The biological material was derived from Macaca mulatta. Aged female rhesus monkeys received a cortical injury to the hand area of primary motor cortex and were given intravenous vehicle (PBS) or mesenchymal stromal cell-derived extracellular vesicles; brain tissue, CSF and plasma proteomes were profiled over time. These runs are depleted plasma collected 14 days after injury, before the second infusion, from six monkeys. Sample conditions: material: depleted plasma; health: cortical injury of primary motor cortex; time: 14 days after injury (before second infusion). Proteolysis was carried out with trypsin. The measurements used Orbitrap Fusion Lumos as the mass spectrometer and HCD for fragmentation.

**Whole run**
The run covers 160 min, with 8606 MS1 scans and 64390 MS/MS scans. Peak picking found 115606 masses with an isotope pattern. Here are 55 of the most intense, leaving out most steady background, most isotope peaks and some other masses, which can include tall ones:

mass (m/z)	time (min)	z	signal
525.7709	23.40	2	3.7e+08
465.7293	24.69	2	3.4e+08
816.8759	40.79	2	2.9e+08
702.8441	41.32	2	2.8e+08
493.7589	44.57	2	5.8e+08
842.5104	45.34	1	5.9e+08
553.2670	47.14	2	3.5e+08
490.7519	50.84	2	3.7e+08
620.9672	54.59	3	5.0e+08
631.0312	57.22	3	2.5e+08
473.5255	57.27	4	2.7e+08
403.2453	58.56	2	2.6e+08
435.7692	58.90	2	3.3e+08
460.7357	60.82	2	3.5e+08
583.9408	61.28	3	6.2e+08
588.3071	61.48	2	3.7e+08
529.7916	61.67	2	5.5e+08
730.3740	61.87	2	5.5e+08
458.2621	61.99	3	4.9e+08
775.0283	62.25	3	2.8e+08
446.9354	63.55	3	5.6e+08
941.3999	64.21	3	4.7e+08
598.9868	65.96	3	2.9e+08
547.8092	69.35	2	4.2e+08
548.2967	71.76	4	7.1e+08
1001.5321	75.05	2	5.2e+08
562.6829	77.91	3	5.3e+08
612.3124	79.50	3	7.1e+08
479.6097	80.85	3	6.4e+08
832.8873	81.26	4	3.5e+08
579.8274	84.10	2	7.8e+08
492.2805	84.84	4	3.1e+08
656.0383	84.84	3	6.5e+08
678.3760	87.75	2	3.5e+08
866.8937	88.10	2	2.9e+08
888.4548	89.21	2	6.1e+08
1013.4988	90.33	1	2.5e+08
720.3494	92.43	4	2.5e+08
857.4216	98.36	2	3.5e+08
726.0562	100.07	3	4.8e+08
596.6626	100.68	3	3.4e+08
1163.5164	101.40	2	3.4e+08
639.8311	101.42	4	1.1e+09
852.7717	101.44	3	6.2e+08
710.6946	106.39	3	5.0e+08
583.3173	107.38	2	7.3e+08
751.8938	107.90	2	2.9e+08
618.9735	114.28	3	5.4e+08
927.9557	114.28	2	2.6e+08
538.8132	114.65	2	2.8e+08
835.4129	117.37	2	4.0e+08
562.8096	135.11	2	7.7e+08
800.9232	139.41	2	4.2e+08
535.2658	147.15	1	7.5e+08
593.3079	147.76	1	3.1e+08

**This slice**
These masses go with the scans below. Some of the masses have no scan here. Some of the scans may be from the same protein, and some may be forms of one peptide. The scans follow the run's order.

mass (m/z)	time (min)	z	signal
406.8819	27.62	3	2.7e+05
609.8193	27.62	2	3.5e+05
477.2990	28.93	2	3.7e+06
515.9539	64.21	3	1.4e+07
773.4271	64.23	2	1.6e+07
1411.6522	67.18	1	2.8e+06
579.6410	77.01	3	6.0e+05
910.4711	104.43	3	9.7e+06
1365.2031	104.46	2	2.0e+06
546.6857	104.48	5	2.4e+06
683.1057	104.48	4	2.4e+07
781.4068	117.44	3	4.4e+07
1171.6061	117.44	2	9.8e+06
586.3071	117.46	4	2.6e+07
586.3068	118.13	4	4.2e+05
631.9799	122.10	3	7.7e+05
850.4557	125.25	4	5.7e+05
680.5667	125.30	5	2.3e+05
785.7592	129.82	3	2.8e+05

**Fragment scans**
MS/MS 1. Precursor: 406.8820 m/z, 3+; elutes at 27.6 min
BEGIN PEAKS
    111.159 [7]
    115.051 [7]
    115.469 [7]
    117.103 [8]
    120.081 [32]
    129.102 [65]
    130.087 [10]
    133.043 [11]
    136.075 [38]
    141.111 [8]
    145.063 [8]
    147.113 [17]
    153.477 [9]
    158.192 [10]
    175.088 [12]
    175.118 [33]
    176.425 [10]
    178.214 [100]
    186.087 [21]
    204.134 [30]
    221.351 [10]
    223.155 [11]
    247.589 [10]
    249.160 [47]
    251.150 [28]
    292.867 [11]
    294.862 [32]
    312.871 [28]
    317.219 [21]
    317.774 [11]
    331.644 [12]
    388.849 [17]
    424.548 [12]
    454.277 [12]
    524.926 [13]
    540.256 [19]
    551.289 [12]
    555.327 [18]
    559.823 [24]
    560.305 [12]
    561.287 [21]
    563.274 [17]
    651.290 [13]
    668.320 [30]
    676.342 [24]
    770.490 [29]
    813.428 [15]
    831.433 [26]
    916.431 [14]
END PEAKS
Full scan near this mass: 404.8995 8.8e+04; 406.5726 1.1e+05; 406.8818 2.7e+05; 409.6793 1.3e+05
Hits:
1. VC[Carbamidomethyl]KEFTHLGK - 99%
Source protein: Vitamin D-binding protein (GC, G7MT44)
Peaks accounted for: F immonium 120.081 | y1-18 129.102 | y1-17 130.087 | C(cam) immonium 133.043 | y1 147.113 | y2 204.134 | y3 317.219 | y4 454.277 | y9-18^2 551.289 | y5 555.327 | y7-18 813.428 | y7 831.433

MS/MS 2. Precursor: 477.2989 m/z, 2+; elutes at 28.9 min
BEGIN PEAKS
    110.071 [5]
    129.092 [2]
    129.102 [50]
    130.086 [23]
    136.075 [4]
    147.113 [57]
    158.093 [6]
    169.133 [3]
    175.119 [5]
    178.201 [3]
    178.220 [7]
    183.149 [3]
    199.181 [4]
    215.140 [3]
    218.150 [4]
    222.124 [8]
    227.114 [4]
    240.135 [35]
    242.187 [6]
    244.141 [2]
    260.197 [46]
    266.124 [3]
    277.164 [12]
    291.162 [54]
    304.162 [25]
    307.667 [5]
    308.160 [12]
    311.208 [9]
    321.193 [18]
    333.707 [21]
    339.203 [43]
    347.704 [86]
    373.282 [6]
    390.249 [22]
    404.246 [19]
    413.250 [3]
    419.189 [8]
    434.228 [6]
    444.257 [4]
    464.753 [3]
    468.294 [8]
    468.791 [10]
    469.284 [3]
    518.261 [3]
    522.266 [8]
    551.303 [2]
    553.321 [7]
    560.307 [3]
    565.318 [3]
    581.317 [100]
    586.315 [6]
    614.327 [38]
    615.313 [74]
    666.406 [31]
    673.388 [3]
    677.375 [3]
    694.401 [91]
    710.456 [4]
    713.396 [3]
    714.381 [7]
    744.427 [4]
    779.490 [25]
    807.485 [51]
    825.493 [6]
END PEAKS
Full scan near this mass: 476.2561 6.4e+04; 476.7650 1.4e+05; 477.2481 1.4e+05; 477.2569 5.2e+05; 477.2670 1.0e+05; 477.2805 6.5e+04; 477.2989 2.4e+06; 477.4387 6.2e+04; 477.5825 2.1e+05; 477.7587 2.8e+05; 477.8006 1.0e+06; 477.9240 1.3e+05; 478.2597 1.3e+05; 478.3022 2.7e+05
Hits:
1. SRLSHLIK - 70%
Source protein: a variant or close relative of Vitamin D-binding protein (GC, G7MT44), if the peptide is right
Peaks accounted for: H immonium 110.071 | y1-18 129.102 | y1-17 130.086 | y1 147.113 | b2-17 227.114 | y2-18 242.187 | b2 244.141 | y2 260.197 | b5^2 291.162 | b6^2 347.704 | y3 373.282 | b7^2 404.246 | b4 444.257 | prec-18^2 468.294 | a5 553.321 | b5 581.317 | a6 666.406 | b6-17 677.375 | b6 694.401 | y6 710.456 | a7 779.490 | b7 807.485

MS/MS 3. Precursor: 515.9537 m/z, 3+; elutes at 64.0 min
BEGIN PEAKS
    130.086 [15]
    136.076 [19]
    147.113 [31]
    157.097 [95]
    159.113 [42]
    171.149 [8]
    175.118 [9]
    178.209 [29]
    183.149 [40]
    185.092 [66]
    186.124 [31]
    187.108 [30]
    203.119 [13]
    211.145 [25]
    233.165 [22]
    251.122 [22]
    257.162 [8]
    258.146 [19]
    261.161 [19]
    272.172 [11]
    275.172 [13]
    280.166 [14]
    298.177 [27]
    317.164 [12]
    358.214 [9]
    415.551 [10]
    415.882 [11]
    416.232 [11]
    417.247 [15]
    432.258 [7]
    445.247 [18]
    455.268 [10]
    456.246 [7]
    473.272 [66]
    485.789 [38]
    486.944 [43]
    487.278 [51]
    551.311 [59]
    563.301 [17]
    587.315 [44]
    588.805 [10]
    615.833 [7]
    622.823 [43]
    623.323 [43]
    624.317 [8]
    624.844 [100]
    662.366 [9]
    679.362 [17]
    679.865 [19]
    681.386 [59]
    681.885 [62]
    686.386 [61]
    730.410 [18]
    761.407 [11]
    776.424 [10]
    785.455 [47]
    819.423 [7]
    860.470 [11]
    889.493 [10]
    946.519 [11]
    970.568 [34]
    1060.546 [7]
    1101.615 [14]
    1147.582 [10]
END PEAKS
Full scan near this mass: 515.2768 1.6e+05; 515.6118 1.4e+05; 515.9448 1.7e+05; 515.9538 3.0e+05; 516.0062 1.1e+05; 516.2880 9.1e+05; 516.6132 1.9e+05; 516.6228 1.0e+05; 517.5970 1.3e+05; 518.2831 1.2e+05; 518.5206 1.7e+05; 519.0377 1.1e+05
Hits:
1. SPLFMGKVVNPTQK - 99%
Source protein: Alpha-1-antitrypsin (SERPINA1, F6U0C8)
Peaks accounted for: y1-17 130.086 | y1 147.113 | a2 157.097 | internal PL-28 183.149 | b2 185.092 | internal GK 186.124 | internal PL 211.145 | internal LF-28 233.165 | y2-18 257.162 | y2-17 258.146 | internal LF 261.161 | y2 275.172 | b3-18 280.166 | b3 298.177 | internal MGK 317.164 | y3-18 358.214 | internal MGKV 416.232 | b4 445.247 | y4-18 455.268 | y4-17 456.246 | y4 473.272 | y9^2 485.789 | y13^3 486.944 | y13^3 13C 487.278 | y10^2 551.311 | y5 587.315 | y11-18^2 615.833 | y11^2 624.844 | y12^2 681.386 | y12^2 13C 681.885 | y6 686.386 | b7 761.407 | y7 785.455 | b8 860.470 | y9 970.568 | y10 1101.615

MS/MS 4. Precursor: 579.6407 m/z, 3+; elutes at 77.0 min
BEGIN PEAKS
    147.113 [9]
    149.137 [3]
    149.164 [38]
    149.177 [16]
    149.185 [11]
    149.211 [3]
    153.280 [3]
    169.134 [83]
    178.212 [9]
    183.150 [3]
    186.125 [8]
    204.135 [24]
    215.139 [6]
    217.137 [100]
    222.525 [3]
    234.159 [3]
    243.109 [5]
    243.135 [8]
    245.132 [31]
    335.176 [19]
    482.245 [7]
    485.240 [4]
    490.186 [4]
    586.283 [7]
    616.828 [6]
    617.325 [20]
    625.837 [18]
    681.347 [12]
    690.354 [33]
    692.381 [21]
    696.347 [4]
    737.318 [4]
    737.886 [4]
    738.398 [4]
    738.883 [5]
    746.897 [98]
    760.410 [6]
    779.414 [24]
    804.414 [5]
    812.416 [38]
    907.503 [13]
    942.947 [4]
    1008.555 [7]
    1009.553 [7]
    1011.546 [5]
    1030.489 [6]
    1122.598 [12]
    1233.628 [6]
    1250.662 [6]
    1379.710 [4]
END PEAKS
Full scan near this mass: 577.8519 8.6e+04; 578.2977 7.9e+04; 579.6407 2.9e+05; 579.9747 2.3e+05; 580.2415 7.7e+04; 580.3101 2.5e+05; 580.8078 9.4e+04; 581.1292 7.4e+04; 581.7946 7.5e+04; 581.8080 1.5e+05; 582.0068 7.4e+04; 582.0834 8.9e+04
Hits:
1. LMIEQNTKSPLFMGK - 99%
Source protein: Alpha-1-antitrypsin (SERPINA1, F6U0C8)
Peaks accounted for: y1 147.113 | y2-18 186.125 | y2 204.135 | internal IE-28 215.139 | a2 217.137 | internal QN 243.109 | internal IE 243.135 | b2 245.132 | y3 335.176 | y4 482.245 | internal IEQN 485.240 | y11-18^2 616.828 | y11-17^2 617.325 | y11^2 625.837 | y12-18^2 681.347 | y12^2 690.354 | y6 692.381 | y13-18^2 737.886 | y13^2 746.897 | y7 779.414 | y14^2 812.416 | y8 907.503 | y9 1008.555 | y9 13C 1009.553 | y10 1122.598 | y11-17 1233.628 | y11 1250.662 | y12 1379.710

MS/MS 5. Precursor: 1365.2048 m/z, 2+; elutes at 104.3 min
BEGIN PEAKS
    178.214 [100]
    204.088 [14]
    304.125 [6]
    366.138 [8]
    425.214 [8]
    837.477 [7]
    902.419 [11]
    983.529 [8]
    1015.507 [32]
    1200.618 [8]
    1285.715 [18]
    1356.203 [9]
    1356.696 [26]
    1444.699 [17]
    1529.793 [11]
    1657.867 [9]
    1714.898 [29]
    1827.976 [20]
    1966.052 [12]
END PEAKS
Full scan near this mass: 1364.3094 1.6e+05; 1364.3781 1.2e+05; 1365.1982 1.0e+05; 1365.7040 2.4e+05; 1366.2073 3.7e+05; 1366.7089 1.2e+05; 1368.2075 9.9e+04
Relative to scan 1, the neutral mass is about 1510.77 Da heavier. Shifted by that mass: that scan's y1 to 1657.867 (y14 here), y2 to 1714.898 (y15 here), y3 to 1827.976 (y16 here).
Hits:
1. VC[Carbamidomethyl]KEFTHLGKEDFTSLSLVLYSR - 90%
Source protein: Vitamin D-binding protein (GC, G7MT44)
Peaks accounted for: y3 425.214 | y7 837.477 | b7 902.419 | b8 1015.507 | b10 1200.618 | y11 1285.715 | prec-18^2 1356.203 | prec-17^2 1356.696 | b12 1444.699 | y13 1529.793 | y14 1657.867 | y15 1714.898 | y16 1827.976

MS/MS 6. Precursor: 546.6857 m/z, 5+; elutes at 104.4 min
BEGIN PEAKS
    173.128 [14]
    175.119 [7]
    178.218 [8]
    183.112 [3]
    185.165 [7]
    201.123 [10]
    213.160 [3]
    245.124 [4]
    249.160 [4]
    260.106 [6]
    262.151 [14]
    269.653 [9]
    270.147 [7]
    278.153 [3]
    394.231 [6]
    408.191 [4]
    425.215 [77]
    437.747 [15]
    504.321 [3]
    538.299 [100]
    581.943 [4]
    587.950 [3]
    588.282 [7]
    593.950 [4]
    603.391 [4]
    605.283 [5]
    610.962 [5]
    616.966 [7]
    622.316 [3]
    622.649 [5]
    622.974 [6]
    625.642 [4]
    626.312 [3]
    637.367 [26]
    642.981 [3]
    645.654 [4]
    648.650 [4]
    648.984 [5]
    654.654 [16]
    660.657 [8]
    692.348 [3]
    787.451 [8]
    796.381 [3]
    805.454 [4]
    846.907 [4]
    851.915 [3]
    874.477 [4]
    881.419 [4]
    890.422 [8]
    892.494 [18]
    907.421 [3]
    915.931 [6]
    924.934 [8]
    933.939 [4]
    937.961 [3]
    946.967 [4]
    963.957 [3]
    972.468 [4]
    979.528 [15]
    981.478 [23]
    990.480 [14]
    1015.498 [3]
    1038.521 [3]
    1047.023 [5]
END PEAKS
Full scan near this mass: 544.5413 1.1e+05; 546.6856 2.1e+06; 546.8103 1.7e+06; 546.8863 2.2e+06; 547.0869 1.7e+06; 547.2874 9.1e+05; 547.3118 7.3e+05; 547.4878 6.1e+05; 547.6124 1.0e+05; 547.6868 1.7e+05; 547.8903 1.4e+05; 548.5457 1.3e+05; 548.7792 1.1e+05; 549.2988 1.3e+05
Hits:
1. VC[Carbamidomethyl]KEFTHLGKEDFTSLSLVLYSR - 99%
Source protein: Vitamin D-binding protein (GC, G7MT44)
Peaks accounted for: internal SL-28 173.128 | y1 175.119 | internal SL-18 183.112 | internal LV-28 185.165 | internal SL 201.123 | internal LV 213.160 | y2-17 245.124 | b2 260.106 | y2 262.151 | y4^2 269.653 | y3-17 408.191 | y3 425.215 | y4 538.299 | b15^3 593.950 | y5 637.367 | b17^3 660.657 | b13^2 796.381 | b14^2 846.907 | b15-18^2 881.419 | b15^2 890.422 | b16-18^2 937.961 | b16^2 946.967 | b17-18^2 981.478 | b17^2 990.480 | b8 1015.498 | b18^2 1047.023

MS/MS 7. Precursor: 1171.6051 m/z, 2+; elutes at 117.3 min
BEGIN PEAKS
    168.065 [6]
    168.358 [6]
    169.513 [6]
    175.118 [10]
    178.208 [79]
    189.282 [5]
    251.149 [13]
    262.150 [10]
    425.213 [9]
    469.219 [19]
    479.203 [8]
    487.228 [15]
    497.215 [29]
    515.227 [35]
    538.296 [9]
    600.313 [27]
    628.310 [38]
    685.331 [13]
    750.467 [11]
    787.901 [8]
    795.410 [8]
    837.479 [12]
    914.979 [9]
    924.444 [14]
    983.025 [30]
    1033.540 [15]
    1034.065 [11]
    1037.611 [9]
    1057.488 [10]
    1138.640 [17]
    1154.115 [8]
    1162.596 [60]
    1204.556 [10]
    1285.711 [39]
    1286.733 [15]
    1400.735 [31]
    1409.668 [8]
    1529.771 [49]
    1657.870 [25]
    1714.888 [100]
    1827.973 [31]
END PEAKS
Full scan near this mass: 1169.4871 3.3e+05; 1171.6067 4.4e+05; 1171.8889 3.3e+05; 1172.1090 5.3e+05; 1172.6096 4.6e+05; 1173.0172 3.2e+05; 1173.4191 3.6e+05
Relative to scan 6, this peptide measures about 387.20 Da lighter. Recurring here: scan 6's y1, y2, y3 and y4. Shifted by that mass: that scan's b8 to 628.310 (b5 here).
Hits:
1. EFTHLGKEDFTSLSLVLYSR - 99%
Source protein: Vitamin D-binding protein (GC, G7MT44)
Peaks accounted for: y1 175.118 | internal HL 251.149 | y2 262.150 | y3 425.213 | a4 487.228 | b4-18 497.215 | b4 515.227 | y4 538.296 | a5 600.313 | b5 628.310 | b6 685.331 | b7-18 795.410 | y7 837.479 | b8-18 924.444 | y17^2 983.025 | y18^2 1033.540 | y9 1037.611 | b9 1057.488 | y10 1138.640 | prec-18^2 1162.596 | b10 1204.556 | y11 1285.711 | y12 1400.735 | y13 1529.771 | y14 1657.870 | y15 1714.888 | y16 1827.973

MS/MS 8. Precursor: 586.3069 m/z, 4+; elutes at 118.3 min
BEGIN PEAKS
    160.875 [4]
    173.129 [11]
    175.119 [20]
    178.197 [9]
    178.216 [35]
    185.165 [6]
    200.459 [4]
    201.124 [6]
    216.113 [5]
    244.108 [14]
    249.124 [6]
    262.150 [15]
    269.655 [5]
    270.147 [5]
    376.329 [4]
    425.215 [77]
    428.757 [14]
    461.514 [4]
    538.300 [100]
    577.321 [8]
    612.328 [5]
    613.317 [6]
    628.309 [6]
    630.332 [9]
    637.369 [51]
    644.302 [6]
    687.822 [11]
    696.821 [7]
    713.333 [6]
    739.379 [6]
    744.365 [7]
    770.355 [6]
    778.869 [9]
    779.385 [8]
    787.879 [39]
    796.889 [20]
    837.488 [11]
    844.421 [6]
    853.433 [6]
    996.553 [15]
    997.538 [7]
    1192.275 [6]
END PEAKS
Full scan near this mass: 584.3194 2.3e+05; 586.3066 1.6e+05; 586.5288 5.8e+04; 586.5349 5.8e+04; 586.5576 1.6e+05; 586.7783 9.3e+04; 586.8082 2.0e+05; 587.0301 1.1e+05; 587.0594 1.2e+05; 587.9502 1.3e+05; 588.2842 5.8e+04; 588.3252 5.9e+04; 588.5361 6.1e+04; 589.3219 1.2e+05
Same neutral mass as scan 7, in a different charge state. The peaks in common include scan 7's b5, y1, y2, y3, y4 and y7.
Hits:
1. EFTHLGKEDFTSLSLVLYSR - 90%
Source protein: Vitamin D-binding protein (GC, G7MT44)
Peaks accounted for: internal SL-28 173.129 | y1 175.119 | internal SL 201.124 | a2 249.124 | y2 262.150 | y4^2 269.655 | y3 425.215 | y4 538.300 | b5 628.309 | y5 637.369 | b11-18^2 644.302 | b12-18^2 687.822 | b12^2 696.821 | b13-18^2 744.365 | b14-18^2 787.879 | b14^2 796.889 | y7 837.488 | b15-18^2 844.421 | b15^2 853.433

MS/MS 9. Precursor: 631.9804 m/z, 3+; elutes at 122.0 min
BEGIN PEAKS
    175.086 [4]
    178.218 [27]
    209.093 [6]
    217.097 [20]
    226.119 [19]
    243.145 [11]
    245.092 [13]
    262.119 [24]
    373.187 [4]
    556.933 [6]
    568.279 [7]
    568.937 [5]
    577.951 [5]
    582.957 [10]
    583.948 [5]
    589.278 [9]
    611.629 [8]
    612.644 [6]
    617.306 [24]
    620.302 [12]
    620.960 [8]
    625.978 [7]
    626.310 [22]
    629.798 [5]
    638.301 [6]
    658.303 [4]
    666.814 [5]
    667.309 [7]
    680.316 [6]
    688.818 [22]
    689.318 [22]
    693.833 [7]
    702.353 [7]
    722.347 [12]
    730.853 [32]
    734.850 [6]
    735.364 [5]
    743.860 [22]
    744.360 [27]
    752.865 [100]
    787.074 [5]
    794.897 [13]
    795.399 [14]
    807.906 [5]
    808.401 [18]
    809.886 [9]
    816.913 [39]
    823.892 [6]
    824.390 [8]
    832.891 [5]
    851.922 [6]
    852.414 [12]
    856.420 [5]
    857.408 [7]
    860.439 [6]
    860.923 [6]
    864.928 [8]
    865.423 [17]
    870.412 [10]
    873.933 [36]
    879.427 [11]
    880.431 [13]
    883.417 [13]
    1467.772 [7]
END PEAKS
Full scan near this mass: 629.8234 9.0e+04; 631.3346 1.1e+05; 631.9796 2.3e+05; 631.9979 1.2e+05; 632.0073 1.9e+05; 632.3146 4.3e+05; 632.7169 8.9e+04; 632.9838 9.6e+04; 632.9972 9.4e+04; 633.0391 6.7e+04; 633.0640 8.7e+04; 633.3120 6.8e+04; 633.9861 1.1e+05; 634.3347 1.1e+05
Hits: no reliable match

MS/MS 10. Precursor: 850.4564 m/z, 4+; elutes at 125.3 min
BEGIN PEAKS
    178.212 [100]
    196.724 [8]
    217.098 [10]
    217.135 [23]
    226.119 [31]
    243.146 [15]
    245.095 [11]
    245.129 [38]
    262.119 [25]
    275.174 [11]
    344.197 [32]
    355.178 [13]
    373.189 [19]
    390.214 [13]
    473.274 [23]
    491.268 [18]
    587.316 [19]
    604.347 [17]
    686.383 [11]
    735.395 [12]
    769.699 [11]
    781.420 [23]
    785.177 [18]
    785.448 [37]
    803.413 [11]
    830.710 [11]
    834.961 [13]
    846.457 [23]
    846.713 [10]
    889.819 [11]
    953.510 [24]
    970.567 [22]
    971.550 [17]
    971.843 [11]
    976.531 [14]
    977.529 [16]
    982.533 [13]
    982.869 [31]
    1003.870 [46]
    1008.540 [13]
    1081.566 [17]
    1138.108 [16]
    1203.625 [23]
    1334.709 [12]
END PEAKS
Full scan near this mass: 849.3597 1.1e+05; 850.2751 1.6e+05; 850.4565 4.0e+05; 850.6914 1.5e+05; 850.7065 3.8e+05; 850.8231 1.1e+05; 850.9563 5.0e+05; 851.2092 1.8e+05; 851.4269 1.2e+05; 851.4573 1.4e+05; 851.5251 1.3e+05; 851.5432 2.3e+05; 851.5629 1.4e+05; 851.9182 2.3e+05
Compared with scan 3, the neutral mass is about 1852.96 Da heavier. The peaks in common include scan 3's y2, y4, y5, y6, y7 and y9.
Hits:
1. FNKPFVFLMIEQNTKSPLFM[Oxidation]GKVVNPTQK - 90%
Source protein: Alpha-1-antitrypsin (SERPINA1, F6U0C8)
Peaks accounted for: b2-17 245.095 | b2 262.119 | y2 275.174 | internal PFV 344.197 | b3-17 373.189 | b3 390.214 | y4 473.274 | internal PFVF 491.268 | y5 587.316 | internal PFVFL 604.347 | y6 686.383 | internal PFVFLM 735.395 | y14^2 781.420 | y27^4 785.177 | y7 785.448 | y9 970.567 | b8-17 976.531 | b8-17 13C 977.529 | y26^3 1003.870 | b26^3 1008.540 | y19^2 1081.566 | y20^2 1138.108 | y21^2 1203.625

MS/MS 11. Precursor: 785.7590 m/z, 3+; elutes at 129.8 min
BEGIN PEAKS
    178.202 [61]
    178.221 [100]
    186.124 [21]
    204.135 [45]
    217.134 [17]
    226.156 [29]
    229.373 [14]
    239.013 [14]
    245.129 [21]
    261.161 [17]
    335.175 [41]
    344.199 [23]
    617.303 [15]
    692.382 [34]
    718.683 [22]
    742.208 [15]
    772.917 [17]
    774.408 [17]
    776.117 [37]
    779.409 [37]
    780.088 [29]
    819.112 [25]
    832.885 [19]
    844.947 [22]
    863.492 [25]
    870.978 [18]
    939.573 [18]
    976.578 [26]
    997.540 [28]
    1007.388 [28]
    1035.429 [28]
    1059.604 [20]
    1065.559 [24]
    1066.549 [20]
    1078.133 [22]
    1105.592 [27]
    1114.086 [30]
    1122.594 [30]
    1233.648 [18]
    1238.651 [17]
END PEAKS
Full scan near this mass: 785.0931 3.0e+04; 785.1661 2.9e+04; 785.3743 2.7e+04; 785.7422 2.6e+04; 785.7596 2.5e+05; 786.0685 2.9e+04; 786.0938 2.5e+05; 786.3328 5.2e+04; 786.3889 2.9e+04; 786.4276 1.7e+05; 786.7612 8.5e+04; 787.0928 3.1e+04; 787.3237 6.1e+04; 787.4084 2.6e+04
Relative to scan 4, the neutral mass is about 618.35 Da heavier. Shared peaks include scan 4's y2, y3, y6, y7 and y10. Shifted by that mass: that scan's b2 to 863.492 (b7 here).
Hits:
1. KPFVFLMIEQNTKSPLFMGK - 99%
Source protein: Alpha-1-antitrypsin (SERPINA1, F6U0C8)
Peaks accounted for: y2-18 186.124 | y2 204.135 | b2 226.156 | y3 335.175 | internal PFV 344.199 | y6 692.382 | y7 779.409 | prec-17^3 780.088 | b7 863.492 | b8 976.578 | y18^2 1065.559 | b9 1105.592 | y19^2 1114.086 | y10 1122.594 | b10 1233.648

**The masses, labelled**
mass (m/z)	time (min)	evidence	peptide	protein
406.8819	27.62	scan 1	VC[Carbamidomethyl]KEFTHLGK	Vitamin D-binding protein (G7MT44)
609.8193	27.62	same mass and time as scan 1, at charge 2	VC[Carbamidomethyl]KEFTHLGK	Vitamin D-binding protein (G7MT44)
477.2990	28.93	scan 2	SRLSHLIK (uncertain)	a variant or close relative of Vitamin D-binding protein (G7MT44), if the peptide is right
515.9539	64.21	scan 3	SPLFMGKVVNPTQK	SERPINA1
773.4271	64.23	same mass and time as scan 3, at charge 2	SPLFMGKVVNPTQK	SERPINA1
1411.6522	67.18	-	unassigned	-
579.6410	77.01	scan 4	LMIEQNTKSPLFMGK	SERPINA1
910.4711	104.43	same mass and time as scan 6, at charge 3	VC[Carbamidomethyl]KEFTHLGKEDFTSLSLVLYSR	Vitamin D-binding protein (G7MT44)
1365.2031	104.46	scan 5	VC[Carbamidomethyl]KEFTHLGKEDFTSLSLVLYSR	Vitamin D-binding protein (G7MT44)
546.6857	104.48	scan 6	VC[Carbamidomethyl]KEFTHLGKEDFTSLSLVLYSR	Vitamin D-binding protein (G7MT44)
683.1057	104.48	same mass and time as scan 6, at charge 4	VC[Carbamidomethyl]KEFTHLGKEDFTSLSLVLYSR	Vitamin D-binding protein (G7MT44)
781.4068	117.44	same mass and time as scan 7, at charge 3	EFTHLGKEDFTSLSLVLYSR	Vitamin D-binding protein (G7MT44)
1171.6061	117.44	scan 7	EFTHLGKEDFTSLSLVLYSR	Vitamin D-binding protein (G7MT44)
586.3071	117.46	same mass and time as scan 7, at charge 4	EFTHLGKEDFTSLSLVLYSR	Vitamin D-binding protein (G7MT44)
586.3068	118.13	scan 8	EFTHLGKEDFTSLSLVLYSR	Vitamin D-binding protein (G7MT44)
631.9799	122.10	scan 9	unassigned	-
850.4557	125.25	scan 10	FNKPFVFLMIEQNTKSPLFM[Oxidation]GKVVNPTQK	SERPINA1
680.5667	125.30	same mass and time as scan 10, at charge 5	FNKPFVFLMIEQNTKSPLFM[Oxidation]GKVVNPTQK	SERPINA1
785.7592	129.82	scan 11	KPFVFLMIEQNTKSPLFMGK	SERPINA1

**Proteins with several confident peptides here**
- Scans 1, 5, 6, 7 and 8: 3 peptides of Vitamin D-binding protein (GC, G7MT44). These scans cover residues 44-66 of its 490 residues. Scan 2 may belong here too.
- Scans 3, 4, 10 and 11: 4 peptides of Alpha-1-antitrypsin (SERPINA1, F6U0C8). These scans cover residues 430-458 of its 458 residues.